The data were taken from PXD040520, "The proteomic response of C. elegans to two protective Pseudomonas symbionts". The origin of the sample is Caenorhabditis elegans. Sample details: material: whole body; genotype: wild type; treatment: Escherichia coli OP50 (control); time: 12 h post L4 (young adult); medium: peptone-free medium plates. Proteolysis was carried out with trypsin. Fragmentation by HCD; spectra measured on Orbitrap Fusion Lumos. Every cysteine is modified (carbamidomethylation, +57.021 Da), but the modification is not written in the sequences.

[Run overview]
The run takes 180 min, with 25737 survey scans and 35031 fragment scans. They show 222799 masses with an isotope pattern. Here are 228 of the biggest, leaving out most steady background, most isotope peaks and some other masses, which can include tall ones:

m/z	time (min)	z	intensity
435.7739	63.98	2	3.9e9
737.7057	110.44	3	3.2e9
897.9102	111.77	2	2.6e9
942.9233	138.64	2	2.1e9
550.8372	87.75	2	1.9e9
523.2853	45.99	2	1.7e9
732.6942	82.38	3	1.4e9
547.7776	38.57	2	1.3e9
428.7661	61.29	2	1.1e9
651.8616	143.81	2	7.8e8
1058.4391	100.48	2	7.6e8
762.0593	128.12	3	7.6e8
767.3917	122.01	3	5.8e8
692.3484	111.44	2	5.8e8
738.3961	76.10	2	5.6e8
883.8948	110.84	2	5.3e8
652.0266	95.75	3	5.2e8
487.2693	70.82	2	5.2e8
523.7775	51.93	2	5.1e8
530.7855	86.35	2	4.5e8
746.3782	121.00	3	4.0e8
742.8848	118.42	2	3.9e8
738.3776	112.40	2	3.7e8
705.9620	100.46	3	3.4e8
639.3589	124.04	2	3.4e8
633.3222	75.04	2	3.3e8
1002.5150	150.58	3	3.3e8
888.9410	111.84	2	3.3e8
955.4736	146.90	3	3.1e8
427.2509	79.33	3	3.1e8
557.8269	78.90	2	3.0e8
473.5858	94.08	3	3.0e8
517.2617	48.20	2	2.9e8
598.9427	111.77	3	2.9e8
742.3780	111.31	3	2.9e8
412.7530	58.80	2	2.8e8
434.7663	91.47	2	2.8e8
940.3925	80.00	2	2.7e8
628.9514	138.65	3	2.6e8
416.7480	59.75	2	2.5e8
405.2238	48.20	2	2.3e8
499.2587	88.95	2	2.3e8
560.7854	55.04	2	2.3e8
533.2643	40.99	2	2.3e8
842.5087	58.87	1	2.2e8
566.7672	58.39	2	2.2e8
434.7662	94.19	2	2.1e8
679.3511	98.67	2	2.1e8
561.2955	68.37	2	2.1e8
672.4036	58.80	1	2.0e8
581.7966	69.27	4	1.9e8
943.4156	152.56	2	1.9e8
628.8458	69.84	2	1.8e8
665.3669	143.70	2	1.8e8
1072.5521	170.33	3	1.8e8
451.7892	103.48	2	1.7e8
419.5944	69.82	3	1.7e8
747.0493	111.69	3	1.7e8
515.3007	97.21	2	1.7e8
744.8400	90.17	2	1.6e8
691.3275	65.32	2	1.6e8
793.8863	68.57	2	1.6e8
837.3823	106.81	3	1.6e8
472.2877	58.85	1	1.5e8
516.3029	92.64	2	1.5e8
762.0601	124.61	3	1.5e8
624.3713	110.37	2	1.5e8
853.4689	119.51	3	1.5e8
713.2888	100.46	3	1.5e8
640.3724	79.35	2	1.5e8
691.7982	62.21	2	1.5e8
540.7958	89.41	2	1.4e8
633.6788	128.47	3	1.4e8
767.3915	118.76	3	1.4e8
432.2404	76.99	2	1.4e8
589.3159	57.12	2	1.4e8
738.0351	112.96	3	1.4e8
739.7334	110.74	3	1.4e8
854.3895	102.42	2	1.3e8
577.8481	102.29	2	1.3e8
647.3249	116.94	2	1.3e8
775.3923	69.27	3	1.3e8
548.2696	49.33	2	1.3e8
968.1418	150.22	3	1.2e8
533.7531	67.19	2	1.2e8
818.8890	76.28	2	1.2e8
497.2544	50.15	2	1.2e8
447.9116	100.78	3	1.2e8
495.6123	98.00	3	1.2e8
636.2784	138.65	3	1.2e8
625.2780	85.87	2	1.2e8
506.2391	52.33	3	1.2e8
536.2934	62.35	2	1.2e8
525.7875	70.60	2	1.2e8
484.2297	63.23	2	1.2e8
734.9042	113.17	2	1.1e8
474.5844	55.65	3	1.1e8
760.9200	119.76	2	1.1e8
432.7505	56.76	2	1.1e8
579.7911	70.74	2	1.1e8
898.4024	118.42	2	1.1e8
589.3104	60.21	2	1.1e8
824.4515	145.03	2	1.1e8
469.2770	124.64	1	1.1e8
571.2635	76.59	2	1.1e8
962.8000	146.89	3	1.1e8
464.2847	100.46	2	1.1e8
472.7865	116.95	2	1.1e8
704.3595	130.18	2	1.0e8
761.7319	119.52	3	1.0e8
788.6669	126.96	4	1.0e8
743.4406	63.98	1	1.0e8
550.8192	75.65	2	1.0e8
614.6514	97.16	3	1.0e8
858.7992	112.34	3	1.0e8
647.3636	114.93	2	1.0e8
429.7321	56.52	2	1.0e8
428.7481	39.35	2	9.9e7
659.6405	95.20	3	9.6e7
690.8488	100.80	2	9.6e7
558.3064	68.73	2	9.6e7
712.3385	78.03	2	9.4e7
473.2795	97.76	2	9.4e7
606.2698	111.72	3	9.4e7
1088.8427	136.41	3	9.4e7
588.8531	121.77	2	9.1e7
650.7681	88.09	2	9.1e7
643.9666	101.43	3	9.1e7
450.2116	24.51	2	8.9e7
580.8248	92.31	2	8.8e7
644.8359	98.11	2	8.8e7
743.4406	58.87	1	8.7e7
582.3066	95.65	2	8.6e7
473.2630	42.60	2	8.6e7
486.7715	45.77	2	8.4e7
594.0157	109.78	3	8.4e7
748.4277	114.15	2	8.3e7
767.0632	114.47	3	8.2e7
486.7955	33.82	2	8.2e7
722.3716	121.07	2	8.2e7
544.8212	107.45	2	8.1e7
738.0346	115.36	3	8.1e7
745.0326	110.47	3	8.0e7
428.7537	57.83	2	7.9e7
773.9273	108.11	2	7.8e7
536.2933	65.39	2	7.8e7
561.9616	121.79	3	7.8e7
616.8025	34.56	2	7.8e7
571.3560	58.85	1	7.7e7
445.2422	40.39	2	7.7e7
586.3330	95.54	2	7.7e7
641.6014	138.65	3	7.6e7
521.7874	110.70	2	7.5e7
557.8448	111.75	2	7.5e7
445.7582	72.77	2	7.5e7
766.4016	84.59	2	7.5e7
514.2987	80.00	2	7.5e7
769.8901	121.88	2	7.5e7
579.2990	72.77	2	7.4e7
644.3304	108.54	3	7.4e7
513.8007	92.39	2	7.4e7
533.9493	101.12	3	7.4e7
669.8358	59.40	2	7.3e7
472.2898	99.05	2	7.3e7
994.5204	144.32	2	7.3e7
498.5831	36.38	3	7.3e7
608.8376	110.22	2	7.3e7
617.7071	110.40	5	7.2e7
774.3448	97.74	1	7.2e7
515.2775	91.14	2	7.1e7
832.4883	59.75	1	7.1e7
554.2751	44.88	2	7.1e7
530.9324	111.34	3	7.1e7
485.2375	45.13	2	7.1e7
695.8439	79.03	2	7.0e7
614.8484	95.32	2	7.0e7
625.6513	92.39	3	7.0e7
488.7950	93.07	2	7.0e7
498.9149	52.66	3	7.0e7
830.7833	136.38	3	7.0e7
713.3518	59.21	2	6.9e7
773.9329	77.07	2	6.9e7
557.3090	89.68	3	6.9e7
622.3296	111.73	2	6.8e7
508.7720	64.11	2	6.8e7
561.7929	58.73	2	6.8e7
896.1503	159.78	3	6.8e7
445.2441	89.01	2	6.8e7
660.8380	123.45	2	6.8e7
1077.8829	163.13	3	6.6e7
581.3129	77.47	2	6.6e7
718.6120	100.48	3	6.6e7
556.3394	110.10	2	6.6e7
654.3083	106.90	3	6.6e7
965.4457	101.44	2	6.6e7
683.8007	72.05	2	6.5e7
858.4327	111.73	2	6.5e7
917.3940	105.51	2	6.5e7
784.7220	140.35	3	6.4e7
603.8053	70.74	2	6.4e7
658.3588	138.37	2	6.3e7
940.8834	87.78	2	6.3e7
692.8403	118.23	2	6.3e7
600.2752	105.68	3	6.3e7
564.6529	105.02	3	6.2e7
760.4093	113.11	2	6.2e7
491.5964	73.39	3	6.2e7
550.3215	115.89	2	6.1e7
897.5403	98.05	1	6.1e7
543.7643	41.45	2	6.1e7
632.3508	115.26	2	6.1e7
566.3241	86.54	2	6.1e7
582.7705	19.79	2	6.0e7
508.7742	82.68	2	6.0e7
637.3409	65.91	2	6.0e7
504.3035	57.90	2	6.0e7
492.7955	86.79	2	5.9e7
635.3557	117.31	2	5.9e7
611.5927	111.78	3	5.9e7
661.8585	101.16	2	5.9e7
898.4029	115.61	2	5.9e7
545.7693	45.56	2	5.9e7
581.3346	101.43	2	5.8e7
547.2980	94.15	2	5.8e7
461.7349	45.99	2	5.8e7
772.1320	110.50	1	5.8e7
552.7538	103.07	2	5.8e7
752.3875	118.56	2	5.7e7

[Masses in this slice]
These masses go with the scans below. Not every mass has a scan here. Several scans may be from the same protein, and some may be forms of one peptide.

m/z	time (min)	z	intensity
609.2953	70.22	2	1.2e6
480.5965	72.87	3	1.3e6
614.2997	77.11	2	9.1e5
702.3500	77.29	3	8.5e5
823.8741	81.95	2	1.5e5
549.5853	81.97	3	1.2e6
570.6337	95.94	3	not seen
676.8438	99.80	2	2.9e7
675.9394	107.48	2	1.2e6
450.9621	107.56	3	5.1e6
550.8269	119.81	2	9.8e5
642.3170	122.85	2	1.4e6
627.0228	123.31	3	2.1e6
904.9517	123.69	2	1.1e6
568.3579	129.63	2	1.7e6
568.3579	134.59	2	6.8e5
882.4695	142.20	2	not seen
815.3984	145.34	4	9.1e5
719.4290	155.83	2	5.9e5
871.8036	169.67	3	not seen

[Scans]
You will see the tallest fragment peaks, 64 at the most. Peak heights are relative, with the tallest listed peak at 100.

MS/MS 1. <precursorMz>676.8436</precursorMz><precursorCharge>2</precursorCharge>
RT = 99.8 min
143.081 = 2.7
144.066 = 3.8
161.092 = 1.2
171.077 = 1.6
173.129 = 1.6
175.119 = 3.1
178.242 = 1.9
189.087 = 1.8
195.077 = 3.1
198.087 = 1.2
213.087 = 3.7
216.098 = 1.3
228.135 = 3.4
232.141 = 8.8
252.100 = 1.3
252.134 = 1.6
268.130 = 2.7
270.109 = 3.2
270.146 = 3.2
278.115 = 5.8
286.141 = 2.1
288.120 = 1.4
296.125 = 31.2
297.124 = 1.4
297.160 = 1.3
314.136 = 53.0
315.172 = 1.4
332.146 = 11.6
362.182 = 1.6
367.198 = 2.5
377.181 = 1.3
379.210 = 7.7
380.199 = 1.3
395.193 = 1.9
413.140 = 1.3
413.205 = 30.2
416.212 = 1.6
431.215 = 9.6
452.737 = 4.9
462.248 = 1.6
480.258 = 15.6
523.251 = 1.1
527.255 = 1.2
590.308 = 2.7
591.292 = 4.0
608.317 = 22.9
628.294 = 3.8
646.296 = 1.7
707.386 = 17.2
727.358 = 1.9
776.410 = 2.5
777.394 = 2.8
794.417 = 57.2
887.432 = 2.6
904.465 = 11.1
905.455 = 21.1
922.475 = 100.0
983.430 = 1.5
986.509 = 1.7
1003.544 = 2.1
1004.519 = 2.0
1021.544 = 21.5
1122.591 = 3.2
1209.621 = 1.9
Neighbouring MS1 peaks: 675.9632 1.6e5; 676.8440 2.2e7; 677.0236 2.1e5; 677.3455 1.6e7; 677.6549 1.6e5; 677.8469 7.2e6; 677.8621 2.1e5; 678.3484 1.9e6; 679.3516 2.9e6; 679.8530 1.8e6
Top candidate: (ac)-TSTVQSVQTFGR (0.99)
Source protein: Small ribosomal subunit protein uS9 (rps-16, Q22054)
Interpreted peaks:
144.066 b1
161.092 ST-CO internal
171.077 ST-H2O internal
175.119 y1
189.087 ST internal
198.087 QS-H2O internal
213.087 b2-H2O
216.098 QS internal
228.135 VQ internal
232.141 y2
314.136 b3-H2O
332.146 b3
362.182 y3-NH3
377.181 QTF internal
379.210 y3
413.205 b4-H2O
416.212 STVQ internal
431.215 b4
452.737 y8-H2O++
462.248 y4-H2O
480.258 y4
590.308 y5-H2O
591.292 y5-NH3
608.317 y5
628.294 b6-H2O
707.386 y6
727.358 b7-H2O
776.410 y7-H2O
777.394 y7-NH3
794.417 y7
904.465 y8-H2O
905.455 y8-NH3
922.475 y8
1004.519 y9-NH3
1021.544 y9
1122.591 y10
1209.621 y11

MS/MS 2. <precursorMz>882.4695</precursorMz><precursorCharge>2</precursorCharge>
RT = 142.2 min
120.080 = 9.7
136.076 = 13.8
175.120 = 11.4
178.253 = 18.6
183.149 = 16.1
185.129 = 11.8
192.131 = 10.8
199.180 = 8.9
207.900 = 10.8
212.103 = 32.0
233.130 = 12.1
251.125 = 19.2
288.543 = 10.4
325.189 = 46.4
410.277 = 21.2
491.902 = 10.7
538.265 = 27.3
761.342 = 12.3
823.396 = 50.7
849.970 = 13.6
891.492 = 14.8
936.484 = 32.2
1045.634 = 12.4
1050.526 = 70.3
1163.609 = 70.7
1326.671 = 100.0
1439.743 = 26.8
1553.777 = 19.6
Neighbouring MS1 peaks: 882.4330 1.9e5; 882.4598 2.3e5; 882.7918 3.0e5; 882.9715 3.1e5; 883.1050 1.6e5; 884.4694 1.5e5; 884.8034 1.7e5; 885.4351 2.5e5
Top candidate: LPNIYLNIGLDYAER (0.99)
Source protein: Mitochondrial prohibitin complex protein 1 (phb-1, Q9BKU4)
Interpreted peaks:
136.076 immonium Y
175.120 y1
183.149 a2
212.103 PN internal
325.189 b3
538.265 y4
823.396 y7
936.484 y8
1050.526 y9
1163.609 y10
1326.671 y11
1439.743 y12

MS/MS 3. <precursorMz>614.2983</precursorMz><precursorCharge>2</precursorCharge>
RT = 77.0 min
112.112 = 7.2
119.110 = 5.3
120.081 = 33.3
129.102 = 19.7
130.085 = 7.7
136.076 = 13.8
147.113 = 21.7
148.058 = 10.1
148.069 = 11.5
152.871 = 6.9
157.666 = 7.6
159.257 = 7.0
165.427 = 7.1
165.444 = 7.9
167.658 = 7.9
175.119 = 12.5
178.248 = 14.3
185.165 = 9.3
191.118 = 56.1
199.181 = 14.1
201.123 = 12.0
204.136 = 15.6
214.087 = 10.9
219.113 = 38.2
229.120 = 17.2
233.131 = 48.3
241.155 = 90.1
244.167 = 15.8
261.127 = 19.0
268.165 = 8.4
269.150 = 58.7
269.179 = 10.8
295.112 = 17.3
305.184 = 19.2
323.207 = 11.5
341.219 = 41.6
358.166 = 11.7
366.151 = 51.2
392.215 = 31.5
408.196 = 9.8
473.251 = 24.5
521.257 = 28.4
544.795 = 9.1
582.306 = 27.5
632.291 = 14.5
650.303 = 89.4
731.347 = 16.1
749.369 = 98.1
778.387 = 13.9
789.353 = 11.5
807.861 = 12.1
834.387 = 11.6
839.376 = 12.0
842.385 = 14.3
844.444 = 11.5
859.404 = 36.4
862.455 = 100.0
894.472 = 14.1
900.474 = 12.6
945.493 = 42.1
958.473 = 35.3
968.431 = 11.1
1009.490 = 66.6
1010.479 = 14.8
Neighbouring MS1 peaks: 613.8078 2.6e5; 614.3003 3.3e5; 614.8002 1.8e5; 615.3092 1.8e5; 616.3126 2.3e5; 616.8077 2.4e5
Top candidate: AFM(ox)LVEESTGK (0.99)
Source protein: MOSC domain-containing protein (CELE_F22B8.7, O45394)
Interpreted peaks:
120.081 immonium F
129.102 y1-H2O
130.085 y1-NH3
147.113 y1
191.118 a2
201.123 VE-CO internal
204.136 y2
219.113 b2
229.120 VE internal
233.131 M(ox)L-CO internal
261.127 M(ox)L internal
295.112 FM(ox) internal
305.184 y3
366.151 b3
392.215 y4
408.196 FM(ox)L internal
521.257 y5
582.306 precursor-CH4SO++
632.291 y6-H2O
650.303 y6
749.369 y7
844.444 y8-H2O
862.455 y8
945.493 y9-CH4SO
1009.490 y9

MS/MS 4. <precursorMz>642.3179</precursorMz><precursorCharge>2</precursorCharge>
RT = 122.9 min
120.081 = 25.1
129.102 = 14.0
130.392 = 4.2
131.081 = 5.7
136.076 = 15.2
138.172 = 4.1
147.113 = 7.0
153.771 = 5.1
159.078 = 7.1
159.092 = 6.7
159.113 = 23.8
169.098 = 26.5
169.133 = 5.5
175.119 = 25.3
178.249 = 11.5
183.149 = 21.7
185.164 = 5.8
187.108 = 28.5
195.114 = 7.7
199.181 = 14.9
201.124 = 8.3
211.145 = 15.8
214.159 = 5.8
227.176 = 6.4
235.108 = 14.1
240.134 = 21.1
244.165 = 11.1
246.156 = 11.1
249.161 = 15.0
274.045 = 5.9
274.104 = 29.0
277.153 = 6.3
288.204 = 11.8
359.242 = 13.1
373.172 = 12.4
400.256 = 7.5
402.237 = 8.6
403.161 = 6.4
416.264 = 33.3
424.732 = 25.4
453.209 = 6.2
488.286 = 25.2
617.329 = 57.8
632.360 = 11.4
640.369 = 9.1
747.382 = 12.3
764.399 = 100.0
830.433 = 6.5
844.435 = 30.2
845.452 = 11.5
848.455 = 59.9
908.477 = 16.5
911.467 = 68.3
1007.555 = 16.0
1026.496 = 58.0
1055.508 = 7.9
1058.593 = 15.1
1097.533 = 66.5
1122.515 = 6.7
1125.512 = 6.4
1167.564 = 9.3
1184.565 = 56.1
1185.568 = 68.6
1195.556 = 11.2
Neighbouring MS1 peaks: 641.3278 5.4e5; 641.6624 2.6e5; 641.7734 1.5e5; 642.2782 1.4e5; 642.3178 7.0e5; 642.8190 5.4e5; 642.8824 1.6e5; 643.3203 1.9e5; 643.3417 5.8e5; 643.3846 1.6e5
Top candidate: VSADFFEEIAR (0.99)
Source protein: Transmembrane GTPase fzo-1 (fzo-1, Q23424)
Interpreted peaks:
120.081 immonium F
131.081 SA-CO internal
159.078 SA internal
159.113 a2
169.098 b2-H2O
175.119 y1
187.108 b2
240.134 b3-H2O
246.156 y2
274.104 SAD internal
359.242 y3
373.172 b4
488.286 y4
617.329 y5
764.399 y6
911.467 y7
1026.496 y8
1097.533 y9
1184.565 y10
1185.568 y10 isotope

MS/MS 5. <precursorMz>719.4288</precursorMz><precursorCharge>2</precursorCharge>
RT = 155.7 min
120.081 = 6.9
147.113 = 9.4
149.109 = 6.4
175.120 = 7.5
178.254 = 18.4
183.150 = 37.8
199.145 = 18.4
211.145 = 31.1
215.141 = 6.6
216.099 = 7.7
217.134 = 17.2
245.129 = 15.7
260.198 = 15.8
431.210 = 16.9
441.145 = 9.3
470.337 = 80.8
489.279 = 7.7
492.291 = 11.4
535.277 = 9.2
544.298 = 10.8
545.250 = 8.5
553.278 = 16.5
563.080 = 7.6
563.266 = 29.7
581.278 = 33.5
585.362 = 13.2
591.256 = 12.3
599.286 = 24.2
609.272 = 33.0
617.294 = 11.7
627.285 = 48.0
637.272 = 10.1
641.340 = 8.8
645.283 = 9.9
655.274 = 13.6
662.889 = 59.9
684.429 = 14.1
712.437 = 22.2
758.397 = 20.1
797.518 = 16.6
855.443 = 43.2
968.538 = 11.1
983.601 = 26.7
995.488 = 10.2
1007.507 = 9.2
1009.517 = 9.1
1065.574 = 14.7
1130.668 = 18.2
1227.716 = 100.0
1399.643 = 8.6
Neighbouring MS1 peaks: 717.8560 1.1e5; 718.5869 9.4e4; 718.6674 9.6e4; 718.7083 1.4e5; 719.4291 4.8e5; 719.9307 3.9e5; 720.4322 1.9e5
Top candidate: LPPFWIVDPIIK (0.99)
Source protein: N-terminal acetyltransferase B complex subunit NAA25 homolog (cra-1, Q21986)
Interpreted peaks:
120.081 immonium F
147.113 y1
183.150 a2
211.145 b2
217.134 PF-CO internal
245.129 PF internal
260.198 y2
431.210 PFW internal
470.337 y4
492.291 y8++
585.362 y5
641.340 b5
662.889 y11++
684.429 y6
797.518 y7
968.538 b8
983.601 y8
1065.574 b9
1130.668 y9
1227.716 y10

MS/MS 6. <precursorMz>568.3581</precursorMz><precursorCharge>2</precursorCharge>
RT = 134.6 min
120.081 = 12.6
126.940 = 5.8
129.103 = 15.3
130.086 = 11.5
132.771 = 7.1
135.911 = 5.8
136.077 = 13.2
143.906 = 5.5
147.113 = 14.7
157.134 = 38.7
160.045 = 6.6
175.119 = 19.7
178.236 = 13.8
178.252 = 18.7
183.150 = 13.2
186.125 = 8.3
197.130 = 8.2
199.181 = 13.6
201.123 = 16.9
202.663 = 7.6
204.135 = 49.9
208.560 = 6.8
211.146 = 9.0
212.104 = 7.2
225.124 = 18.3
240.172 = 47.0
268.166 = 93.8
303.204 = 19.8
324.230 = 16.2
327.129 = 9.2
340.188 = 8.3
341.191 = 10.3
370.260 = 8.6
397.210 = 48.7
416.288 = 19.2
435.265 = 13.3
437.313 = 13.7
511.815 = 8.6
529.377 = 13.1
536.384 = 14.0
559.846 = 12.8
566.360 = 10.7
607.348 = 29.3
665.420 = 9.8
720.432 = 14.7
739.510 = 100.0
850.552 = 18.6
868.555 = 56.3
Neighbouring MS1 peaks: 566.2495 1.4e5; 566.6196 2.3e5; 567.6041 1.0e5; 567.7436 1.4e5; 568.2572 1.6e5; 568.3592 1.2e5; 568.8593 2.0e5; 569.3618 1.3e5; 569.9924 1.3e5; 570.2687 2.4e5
Top candidate: (+26)-LQEPLLLVGK (0.90)
Source protein: Small ribosomal subunit protein uS9 (rps-16, Q22054)
Interpreted peaks:
129.103 y1-H2O
130.086 y1-NH3
147.113 y1
183.150 PL-CO internal
186.125 y2-H2O
204.135 y2
211.146 PL internal
240.172 a2
268.166 b2
303.204 y3
324.230 PLL internal
340.188 EPL internal
370.260 y7++
397.210 b3
416.288 y4
437.313 PLLL internal
529.377 y5
536.384 PLLLV internal
559.846 precursor-NH3++
607.348 b5
720.432 b6
739.510 y7
868.555 y8

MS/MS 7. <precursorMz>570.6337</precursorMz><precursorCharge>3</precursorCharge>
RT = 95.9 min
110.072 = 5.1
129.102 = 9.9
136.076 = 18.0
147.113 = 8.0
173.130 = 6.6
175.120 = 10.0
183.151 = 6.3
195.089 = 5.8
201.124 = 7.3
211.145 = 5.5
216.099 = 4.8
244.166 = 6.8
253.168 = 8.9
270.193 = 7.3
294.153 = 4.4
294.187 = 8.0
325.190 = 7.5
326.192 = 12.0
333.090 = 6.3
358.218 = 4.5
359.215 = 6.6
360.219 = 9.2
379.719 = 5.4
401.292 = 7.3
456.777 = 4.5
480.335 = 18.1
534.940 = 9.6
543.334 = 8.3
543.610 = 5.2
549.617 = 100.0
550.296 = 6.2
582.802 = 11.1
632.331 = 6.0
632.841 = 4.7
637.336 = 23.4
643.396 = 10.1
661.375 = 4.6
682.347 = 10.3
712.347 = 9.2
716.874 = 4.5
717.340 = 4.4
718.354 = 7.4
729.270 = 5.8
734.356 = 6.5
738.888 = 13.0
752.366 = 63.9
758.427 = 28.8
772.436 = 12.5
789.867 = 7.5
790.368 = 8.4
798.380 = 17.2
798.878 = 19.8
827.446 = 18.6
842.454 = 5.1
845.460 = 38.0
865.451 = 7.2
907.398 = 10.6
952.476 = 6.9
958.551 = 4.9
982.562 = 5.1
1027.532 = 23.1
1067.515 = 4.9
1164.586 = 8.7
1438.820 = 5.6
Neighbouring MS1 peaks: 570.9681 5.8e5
Top candidate: LRPIYDSLDSQQFK (0.99)
Source protein: N-terminal acetyltransferase B complex subunit NAA25 homolog (cra-1, Q21986)
Interpreted peaks:
129.102 y1-H2O
136.076 immonium Y
147.113 y1
173.130 SL-CO internal
175.120 b3-H2O++
183.151 PI-CO internal
201.124 SL internal
211.145 PI internal
216.099 SQ internal
253.168 b2-NH3
270.193 b2
294.187 y2
379.719 b6++
480.335 b4
550.296 y4
637.336 y5
643.396 b5
712.347 y12-NH3++
734.356 y6-H2O
752.366 y6
758.427 b6
827.446 b7-H2O
845.460 b7
865.451 y7
952.476 y8
958.551 b8
1067.515 y9
Looks chimeric with: ICGDVHGQYYDLLR/3 at m/z 570.28, with y3 401.292, y6 842.454, y8 1027.532, y9 1164.586

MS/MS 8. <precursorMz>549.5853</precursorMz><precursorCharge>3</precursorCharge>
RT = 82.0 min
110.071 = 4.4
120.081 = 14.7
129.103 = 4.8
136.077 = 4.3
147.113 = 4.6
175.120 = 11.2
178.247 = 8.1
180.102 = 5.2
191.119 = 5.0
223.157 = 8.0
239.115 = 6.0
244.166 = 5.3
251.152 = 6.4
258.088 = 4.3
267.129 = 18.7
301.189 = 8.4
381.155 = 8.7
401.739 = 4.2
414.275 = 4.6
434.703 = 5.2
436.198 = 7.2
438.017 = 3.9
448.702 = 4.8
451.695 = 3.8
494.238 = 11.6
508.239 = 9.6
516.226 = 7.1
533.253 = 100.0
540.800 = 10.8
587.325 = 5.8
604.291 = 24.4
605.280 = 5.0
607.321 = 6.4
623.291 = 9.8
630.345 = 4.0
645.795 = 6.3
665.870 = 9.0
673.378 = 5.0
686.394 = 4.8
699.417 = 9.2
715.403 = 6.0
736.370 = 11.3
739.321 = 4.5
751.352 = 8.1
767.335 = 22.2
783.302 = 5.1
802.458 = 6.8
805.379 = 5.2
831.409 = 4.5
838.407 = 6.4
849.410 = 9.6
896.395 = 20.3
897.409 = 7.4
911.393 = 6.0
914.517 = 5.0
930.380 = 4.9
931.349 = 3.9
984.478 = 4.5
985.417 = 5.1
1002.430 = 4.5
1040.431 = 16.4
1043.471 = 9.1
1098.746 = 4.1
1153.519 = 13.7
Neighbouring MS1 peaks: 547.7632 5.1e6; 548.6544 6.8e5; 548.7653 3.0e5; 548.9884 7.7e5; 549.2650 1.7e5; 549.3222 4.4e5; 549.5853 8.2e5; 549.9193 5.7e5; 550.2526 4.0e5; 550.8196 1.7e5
Top candidate: IGDAHLECFAPCTR (0.99)
Source protein: MOSC domain-containing protein (CELE_F22B8.7, O45394)
Interpreted peaks:
110.071 immonium H
120.081 immonium F
175.120 y1
223.157 HL-CO internal
251.152 HL internal
267.129 y4++
381.155 GDAH internal
436.198 y3
448.702 b8++
494.238 b5
516.226 y4-NH3
533.253 y4
604.291 y5
607.321 b6
645.795 y10++
736.370 b7
751.352 y6
767.335 y13++
896.395 b8
911.393 y7
1040.431 y8
1043.471 b9
1153.519 y9

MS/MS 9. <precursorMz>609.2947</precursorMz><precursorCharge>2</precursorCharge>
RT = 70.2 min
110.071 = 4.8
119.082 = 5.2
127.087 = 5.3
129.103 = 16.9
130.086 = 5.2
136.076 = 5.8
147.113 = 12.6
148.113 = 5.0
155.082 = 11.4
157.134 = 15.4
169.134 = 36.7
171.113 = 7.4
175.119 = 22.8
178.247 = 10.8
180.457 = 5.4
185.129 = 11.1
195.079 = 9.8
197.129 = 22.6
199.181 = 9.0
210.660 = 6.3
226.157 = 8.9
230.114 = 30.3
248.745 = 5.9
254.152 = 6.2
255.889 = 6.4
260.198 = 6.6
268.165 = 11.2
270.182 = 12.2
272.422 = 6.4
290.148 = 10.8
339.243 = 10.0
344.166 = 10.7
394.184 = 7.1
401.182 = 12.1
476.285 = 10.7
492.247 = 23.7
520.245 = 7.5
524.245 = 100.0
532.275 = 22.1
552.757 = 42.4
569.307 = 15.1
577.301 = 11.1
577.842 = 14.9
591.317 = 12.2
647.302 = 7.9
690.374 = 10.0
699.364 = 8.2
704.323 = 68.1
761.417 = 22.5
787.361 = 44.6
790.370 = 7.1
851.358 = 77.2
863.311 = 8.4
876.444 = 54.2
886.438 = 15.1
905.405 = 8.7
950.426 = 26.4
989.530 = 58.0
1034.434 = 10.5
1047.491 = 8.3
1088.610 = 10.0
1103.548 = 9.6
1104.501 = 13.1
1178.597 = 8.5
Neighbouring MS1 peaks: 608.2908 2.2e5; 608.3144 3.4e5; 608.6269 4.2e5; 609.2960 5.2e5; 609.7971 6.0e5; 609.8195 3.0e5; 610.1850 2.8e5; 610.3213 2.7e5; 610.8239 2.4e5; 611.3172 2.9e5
Top candidate: LGPVM(ox)GDLEDR (0.99)
Source protein: MOSC domain-containing protein (CELE_F22B8.7, O45394)
Interpreted peaks:
171.113 b2
175.119 y1
254.152 GPV internal
268.165 b3
290.148 y2
344.166 PVM(ox) internal
401.182 y3-H2O
492.247 y9-CH4SO++
524.245 y9++
532.275 y4
552.757 y10++
577.301 precursor-CH4SO++
647.302 y5
704.323 y6
787.361 y7-CH4SO
851.358 y7
950.426 y8
1047.491 y9
1104.501 y10

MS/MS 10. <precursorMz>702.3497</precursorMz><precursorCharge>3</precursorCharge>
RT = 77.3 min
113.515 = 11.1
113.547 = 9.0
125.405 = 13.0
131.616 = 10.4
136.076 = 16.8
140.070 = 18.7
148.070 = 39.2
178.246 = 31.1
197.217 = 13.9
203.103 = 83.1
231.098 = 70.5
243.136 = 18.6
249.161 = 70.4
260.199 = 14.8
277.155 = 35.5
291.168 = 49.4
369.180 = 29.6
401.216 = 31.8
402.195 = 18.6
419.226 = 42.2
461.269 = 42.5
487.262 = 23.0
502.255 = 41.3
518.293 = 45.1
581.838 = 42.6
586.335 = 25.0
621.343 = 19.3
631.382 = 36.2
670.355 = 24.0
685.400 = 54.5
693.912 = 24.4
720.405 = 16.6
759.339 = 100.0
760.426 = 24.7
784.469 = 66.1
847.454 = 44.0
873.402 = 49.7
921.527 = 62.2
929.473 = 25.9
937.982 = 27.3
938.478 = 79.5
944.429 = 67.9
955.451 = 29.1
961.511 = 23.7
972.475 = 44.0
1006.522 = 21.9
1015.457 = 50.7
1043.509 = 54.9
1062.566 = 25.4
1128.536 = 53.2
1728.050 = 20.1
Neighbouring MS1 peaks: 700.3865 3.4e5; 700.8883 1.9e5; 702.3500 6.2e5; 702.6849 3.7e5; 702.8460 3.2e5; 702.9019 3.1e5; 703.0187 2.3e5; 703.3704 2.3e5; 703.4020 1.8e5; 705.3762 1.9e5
Top candidate: unknown

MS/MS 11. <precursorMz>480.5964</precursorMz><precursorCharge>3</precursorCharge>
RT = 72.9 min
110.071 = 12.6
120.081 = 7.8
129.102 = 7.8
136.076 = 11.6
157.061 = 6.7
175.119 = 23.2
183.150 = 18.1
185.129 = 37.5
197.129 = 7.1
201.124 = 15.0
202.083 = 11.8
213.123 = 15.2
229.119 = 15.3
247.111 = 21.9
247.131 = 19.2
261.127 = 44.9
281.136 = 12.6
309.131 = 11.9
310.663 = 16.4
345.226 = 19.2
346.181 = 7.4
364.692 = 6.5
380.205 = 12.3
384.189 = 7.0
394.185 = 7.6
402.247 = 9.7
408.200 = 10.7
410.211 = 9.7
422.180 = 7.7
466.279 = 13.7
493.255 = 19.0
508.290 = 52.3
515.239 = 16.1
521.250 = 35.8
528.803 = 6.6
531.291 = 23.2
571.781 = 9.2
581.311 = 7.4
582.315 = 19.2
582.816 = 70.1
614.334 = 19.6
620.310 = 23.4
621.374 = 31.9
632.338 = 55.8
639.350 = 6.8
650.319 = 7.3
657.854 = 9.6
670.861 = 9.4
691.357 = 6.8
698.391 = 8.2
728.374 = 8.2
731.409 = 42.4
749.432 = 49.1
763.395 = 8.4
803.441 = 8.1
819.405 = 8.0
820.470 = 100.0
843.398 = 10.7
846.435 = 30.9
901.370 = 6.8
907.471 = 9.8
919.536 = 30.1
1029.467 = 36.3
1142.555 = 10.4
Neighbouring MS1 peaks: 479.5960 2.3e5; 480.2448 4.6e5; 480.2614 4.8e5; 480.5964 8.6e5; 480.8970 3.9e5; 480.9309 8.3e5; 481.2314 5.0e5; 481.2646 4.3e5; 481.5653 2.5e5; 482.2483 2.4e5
Top candidate: (+26)-VSGGGHVAQIYAVR (0.45); or another sequence or form (0.55)
Source protein: Small ribosomal subunit protein uS9 (rps-16, Q22054), if the peptide is right
Interpreted peaks:
110.071 immonium H
136.076 immonium Y
175.119 y1
185.129 a2
202.083 SGG internal
213.123 b2
261.127 b6++
309.131 GGGH internal
310.663 b7++
345.226 y3
346.181 b8++
384.189 b5
410.211 b9++
493.255 a6
508.290 y4
521.250 b6
528.803 y9++
614.334 y12++
620.310 b7
621.374 y5
657.854 y13++
691.357 b8
749.432 y6
803.441 y7-NH3
819.405 b9
820.470 y7
919.536 y8

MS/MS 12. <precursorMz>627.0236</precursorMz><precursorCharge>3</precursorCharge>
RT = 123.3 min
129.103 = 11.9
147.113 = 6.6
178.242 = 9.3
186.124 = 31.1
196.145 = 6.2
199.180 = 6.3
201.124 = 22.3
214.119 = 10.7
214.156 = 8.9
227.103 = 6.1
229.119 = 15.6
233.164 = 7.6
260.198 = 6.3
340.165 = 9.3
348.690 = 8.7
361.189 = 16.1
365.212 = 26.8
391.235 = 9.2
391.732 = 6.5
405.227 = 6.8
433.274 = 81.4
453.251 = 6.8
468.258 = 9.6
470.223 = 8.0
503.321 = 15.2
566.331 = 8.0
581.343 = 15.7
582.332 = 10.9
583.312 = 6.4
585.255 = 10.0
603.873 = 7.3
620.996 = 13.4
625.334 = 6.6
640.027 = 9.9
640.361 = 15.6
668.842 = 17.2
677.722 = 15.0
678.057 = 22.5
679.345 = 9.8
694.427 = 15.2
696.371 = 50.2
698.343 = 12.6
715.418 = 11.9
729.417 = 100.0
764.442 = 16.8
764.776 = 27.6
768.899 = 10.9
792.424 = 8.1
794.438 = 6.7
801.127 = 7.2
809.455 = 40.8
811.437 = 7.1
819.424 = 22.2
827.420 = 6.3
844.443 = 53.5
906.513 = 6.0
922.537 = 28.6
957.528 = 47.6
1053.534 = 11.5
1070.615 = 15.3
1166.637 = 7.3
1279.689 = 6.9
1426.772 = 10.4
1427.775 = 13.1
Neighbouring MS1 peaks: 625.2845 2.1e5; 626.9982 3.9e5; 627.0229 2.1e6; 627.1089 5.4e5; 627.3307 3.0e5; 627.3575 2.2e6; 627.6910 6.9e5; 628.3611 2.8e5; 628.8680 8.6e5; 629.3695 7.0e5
Top candidate: DIKPQNLLIDPESGVLK (0.99)
Source protein: Glycogen synthase kinase-3 (gsk-3, Q9U2Q9)
Interpreted peaks:
129.103 y1-H2O
147.113 y1
201.124 a2
227.103 PE internal
229.119 b2
260.198 y2
340.165 PQN internal
348.690 b6++
365.212 y7++
405.227 b7++
453.251 PQNL internal
468.258 KPQN internal
470.223 PESGV internal
503.321 y5
566.331 PQNLL internal
582.332 b5
583.312 PESGVL internal
640.361 y12-H2O++
679.345 b6-NH3
696.371 b6
729.417 y7
792.424 b7-NH3
809.455 b7
827.420 y8-NH3
844.443 y8
922.537 b8
957.528 y9
1070.615 y10

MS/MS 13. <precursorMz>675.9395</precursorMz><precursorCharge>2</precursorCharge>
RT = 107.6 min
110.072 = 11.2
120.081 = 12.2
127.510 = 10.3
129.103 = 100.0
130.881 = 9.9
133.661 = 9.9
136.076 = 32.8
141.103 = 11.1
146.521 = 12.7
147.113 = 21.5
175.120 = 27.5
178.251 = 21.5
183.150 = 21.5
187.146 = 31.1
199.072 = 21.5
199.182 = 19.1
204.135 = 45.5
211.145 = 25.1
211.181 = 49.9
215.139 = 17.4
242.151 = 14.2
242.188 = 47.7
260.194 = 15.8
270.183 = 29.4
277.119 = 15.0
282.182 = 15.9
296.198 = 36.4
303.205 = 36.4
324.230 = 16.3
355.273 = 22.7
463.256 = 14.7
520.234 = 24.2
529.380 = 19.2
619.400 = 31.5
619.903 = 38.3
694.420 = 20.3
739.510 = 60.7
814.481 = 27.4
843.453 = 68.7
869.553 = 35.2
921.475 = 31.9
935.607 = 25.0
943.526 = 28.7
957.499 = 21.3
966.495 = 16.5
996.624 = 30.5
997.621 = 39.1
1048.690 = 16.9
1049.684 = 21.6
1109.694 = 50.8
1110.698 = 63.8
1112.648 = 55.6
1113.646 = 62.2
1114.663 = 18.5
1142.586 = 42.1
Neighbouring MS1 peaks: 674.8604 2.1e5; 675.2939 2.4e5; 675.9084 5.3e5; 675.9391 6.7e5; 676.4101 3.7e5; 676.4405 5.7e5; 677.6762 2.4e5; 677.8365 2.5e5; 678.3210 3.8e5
Against scan 6, the neutral mass is about 215.16 Da heavier. Shared peaks include scan 6's y1, y2, y3, y5 and y7. Moved by the same mass: scan 6's b6 to 935.607 (b8 here).
Top candidate: IKLQEPLLLVGK (0.99)
Source protein: Small ribosomal subunit protein uS9 (rps-16, Q22054)
Interpreted peaks:
129.103 y1-H2O
147.113 y1
204.135 y2
242.188 b2
270.183 LVG internal
303.205 y3
324.230 PLL internal
355.273 b3
529.380 y5
619.400 y11++
619.903 y11++ isotope
739.510 y7
935.607 b8
996.624 y9
1048.690 b9
1109.694 y10
1110.698 y10 isotope

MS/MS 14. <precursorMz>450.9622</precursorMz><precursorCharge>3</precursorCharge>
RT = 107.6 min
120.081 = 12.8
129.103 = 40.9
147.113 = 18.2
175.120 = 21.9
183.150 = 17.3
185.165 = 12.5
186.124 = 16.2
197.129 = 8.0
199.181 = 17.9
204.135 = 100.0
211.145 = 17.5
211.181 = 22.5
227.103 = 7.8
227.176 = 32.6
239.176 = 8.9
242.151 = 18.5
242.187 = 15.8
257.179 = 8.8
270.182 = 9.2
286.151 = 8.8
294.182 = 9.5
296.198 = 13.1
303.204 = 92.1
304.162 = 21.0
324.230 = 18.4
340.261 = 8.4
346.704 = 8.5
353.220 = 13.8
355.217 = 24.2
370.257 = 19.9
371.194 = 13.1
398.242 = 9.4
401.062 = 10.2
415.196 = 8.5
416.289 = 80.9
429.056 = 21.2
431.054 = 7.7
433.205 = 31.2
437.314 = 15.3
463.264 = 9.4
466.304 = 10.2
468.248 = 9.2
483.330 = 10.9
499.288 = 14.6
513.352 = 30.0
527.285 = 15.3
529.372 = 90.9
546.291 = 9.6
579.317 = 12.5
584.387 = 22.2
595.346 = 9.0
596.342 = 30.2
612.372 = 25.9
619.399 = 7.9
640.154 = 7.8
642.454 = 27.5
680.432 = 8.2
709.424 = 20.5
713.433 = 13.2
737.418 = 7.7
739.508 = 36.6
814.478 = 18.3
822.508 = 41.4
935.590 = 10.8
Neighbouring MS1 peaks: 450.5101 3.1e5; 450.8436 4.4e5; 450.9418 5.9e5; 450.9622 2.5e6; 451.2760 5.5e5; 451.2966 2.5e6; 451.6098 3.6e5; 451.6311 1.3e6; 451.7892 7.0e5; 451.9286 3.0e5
The same neutral mass as scan 13, in a different charge state and at about the same time. Shared peaks include that scan's b2, b8, y1, y2, y3, y5, y7 and y11++.
Top candidate: IKLQEPLLLVGK (0.99)
Source protein: Small ribosomal subunit protein uS9 (rps-16, Q22054)
Interpreted peaks:
129.103 y1-H2O
147.113 y1
183.150 PL-CO internal
186.124 y2-H2O
199.181 LL-CO internal
204.135 y2
211.145 PL internal
227.103 EP internal
227.176 LL internal
242.151 LQ internal
242.187 b2
270.182 LVG internal
303.204 y3
324.230 PLL internal
340.261 LLL internal
346.704 b6-NH3++
355.217 b6++
370.257 y7++
371.194 LQE internal
416.289 y4
437.314 PLLL internal
466.304 b4-NH3
468.248 LQEP internal
483.330 b4
499.288 KLQE internal
529.372 y5
595.346 b5-NH3
612.372 b5
619.399 y11++
642.454 y6
709.424 b6
739.508 y7
822.508 b7
935.590 b8

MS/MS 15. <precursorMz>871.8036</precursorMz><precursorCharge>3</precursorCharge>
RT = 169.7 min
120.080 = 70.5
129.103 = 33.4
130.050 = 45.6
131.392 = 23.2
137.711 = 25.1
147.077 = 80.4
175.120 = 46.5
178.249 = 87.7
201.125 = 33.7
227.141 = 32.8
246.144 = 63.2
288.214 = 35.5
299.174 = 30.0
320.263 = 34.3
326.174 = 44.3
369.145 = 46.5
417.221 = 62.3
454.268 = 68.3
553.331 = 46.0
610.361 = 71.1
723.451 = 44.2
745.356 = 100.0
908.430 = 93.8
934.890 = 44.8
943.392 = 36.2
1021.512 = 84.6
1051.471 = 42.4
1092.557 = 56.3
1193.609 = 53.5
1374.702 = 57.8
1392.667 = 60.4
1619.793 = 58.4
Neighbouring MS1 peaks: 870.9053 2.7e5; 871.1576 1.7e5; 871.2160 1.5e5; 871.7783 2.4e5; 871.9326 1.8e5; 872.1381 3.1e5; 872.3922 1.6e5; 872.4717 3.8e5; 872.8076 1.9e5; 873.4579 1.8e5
Top candidate: (+26)-LGTVGVGLSIAGGIAQTALYNVDGGQR (0.85); or another sequence or form (0.15)
Source protein: Mitochondrial prohibitin complex protein 1 (phb-1, Q9BKU4)
Interpreted peaks:
175.120 y1
201.125 TV internal
299.174 IAGG internal
417.221 y4
454.268 b5
553.331 b6
610.361 b7
723.451 b8
745.356 y7
908.430 y8
1021.512 y9
1092.557 y10
1193.609 y11
1374.702 y13-H2O
1392.667 y13
1619.793 y16

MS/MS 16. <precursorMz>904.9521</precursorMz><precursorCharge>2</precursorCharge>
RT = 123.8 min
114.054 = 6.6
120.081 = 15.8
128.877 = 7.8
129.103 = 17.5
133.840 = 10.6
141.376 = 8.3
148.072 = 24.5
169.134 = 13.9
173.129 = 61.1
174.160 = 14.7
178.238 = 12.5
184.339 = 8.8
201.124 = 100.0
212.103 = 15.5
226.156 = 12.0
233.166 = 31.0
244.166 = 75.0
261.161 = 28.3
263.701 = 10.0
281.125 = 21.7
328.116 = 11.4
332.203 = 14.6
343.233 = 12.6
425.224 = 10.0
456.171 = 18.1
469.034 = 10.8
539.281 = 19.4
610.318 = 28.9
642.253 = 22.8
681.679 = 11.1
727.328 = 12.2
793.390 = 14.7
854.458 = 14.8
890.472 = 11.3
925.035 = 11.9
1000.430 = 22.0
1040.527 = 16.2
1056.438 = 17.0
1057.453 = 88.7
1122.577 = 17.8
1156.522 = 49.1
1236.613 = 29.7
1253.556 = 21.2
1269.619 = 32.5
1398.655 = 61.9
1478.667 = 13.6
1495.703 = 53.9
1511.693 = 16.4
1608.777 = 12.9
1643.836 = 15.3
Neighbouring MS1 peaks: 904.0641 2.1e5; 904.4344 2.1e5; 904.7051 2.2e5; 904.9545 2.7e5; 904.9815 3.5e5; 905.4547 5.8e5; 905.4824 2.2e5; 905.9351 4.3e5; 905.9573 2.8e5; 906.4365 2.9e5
Top candidate: TVIPDDQWWNNPVPK (0.99)
Source protein: MOSC domain-containing protein (CELE_F22B8.7, O45394)
Interpreted peaks:
129.103 y1-H2O
173.129 a2
201.124 b2
226.156 y2-H2O
244.166 y2
328.116 PDD internal
343.233 y3
456.171 PDDQ internal
642.253 PDDQW internal
854.458 y7
1040.527 y8
1398.655 y11
1478.667 y12-NH3
1495.703 y12
1608.777 y13

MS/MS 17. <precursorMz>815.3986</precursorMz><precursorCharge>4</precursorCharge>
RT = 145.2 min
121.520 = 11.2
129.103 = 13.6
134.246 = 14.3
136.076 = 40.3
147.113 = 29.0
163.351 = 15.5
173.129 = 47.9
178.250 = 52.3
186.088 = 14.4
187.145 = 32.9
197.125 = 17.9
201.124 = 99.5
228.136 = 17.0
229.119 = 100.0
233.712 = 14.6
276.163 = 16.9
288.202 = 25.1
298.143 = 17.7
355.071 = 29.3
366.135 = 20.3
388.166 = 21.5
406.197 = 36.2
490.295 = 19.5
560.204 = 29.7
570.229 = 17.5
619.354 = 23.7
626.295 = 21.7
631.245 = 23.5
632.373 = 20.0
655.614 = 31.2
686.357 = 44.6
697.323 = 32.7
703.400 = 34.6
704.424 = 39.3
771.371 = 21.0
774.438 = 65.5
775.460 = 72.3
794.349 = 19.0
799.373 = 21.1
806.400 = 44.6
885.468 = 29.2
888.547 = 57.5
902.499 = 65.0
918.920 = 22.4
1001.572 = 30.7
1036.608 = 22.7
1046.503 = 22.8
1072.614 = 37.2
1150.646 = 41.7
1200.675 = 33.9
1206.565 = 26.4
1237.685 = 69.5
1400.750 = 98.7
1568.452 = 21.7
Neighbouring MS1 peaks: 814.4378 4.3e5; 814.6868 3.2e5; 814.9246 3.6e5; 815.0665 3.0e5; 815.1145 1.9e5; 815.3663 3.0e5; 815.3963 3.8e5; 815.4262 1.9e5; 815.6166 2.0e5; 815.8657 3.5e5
Top candidate: unknown

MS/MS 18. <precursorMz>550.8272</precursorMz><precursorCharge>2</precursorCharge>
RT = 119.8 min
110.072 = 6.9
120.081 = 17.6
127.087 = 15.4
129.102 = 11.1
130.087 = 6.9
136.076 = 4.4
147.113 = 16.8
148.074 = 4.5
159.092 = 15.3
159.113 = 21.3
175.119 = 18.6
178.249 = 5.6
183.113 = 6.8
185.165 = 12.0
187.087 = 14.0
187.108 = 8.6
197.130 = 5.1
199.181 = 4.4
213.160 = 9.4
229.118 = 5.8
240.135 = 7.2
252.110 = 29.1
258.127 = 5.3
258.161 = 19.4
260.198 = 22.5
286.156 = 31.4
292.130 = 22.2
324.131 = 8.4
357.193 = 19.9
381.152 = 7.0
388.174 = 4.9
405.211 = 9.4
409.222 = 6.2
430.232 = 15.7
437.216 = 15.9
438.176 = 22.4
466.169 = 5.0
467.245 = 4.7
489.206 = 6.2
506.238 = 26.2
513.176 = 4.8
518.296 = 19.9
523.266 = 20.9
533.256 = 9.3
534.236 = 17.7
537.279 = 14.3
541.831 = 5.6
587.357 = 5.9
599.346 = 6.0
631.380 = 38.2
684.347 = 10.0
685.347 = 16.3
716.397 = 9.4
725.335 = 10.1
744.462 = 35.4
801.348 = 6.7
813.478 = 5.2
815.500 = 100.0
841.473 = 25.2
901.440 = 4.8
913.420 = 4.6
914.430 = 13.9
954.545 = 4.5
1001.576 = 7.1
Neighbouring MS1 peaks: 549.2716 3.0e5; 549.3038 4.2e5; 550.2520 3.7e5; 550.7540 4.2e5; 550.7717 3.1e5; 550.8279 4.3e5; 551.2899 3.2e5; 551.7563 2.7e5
Top candidate: VWAIILTER (0.99)
Source protein: N-terminal acetyltransferase B complex subunit NAA25 homolog (cra-1, Q21986)
Interpreted peaks:
159.092 immonium W
175.119 y1
258.161 a2
286.156 b2
357.193 b3
405.211 y3
518.296 y4
631.380 y5
744.462 y6
815.500 y7
1001.576 y8

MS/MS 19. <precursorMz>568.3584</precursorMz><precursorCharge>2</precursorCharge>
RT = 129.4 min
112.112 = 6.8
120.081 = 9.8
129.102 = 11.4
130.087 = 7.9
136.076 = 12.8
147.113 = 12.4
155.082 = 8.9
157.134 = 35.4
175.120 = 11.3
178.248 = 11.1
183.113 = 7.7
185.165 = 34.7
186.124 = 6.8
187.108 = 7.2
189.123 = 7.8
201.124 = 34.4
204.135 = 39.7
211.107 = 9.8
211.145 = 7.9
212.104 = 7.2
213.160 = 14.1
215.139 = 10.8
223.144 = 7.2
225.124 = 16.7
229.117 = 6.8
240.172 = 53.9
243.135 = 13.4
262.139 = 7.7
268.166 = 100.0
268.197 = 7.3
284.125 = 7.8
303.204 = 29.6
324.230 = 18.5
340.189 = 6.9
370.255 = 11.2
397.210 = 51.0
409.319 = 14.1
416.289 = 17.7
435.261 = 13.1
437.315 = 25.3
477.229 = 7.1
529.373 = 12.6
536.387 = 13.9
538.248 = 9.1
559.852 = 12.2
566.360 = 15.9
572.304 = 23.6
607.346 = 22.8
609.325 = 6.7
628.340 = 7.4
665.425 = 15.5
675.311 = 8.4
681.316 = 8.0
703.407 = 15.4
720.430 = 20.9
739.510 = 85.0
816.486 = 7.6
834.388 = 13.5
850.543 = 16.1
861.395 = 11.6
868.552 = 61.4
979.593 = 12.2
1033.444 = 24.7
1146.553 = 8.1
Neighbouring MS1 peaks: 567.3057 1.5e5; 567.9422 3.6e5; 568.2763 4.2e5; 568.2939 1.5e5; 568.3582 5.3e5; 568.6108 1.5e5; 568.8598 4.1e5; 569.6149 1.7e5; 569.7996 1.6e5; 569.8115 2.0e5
Same precursor as scan 6, but 5 min earlier. Shared peaks include that scan's y1, y2, y3, y4, y5, y7, y7++ and y8.
Top candidate: (+26)-LQEPLLLVGK (0.90)
Source protein: Small ribosomal subunit protein uS9 (rps-16, Q22054)
Interpreted peaks:
112.112 a1
129.102 y1-H2O
130.087 y1-NH3
147.113 y1
185.165 LV-CO internal
186.124 y2-H2O
187.108 y2-NH3
204.135 y2
211.145 PL internal
213.160 LV internal
240.172 a2
268.166 b2
303.204 y3
324.230 PLL internal
340.189 EPL internal
370.255 y7++
397.210 b3
416.289 y4
437.315 PLLL internal
529.373 y5
559.852 precursor-NH3++
607.346 b5
703.407 b6-NH3
720.430 b6
739.510 y7
816.486 b7-NH3
850.543 y8-H2O
868.552 y8
979.593 y9-NH3

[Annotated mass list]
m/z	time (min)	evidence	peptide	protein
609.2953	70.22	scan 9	LGPVM(ox)GDLEDR	MOSC domain-containing protein (O45394)
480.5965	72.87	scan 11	(+26)-VSGGGHVAQIYAVR (only a guess)	rps-16, if the peptide is right
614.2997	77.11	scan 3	AFM(ox)LVEESTGK	MOSC domain-containing protein (O45394)
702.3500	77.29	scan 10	unknown	-
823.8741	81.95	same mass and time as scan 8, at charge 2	IGDAHLECFAPCTR	MOSC domain-containing protein (O45394)
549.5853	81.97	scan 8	IGDAHLECFAPCTR	MOSC domain-containing protein (O45394)
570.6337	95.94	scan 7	LRPIYDSLDSQQFK	cra-1
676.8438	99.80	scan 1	(ac)-TSTVQSVQTFGR	rps-16
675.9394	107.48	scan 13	IKLQEPLLLVGK	rps-16
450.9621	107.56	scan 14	IKLQEPLLLVGK	rps-16
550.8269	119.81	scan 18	VWAIILTER	cra-1
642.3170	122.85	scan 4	VSADFFEEIAR	fzo-1
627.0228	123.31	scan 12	DIKPQNLLIDPESGVLK	gsk-3
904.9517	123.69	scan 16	TVIPDDQWWNNPVPK	MOSC domain-containing protein (O45394)
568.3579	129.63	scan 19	(+26)-LQEPLLLVGK	rps-16
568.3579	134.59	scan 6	(+26)-LQEPLLLVGK	rps-16
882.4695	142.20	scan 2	LPNIYLNIGLDYAER	phb-1
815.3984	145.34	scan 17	unknown	-
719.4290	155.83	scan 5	LPPFWIVDPIIK	cra-1
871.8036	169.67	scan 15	(+26)-LGTVGVGLSIAGGIAQTALYNVDGGQR	phb-1

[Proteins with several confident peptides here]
- Scans 1, 6, 13, 14 and 19: 3 peptides of Small ribosomal subunit protein uS9 (rps-16, Q22054). These scans cover residues 2-13 and 47-58 of its 144 residues. Scan 11 may belong here too.
- Scans 2 and 15: 2 peptides of Mitochondrial prohibitin complex protein 1 (phb-1, Q9BKU4). These scans cover residues 12-38 and 106-120 of its 275 residues.
- Scans 3, 8, 9 and 16: 4 peptides of MOSC domain-containing protein (CELE_F22B8.7, O45394). These scans cover residues 69-90, 182-196 and 255-268 of its 339 residues.
- Scans 5, 7 and 18: 3 peptides of N-terminal acetyltransferase B complex subunit NAA25 homolog (cra-1, Q21986). These scans cover residues 13-26, 406-414 and 804-815 of its 958 residues.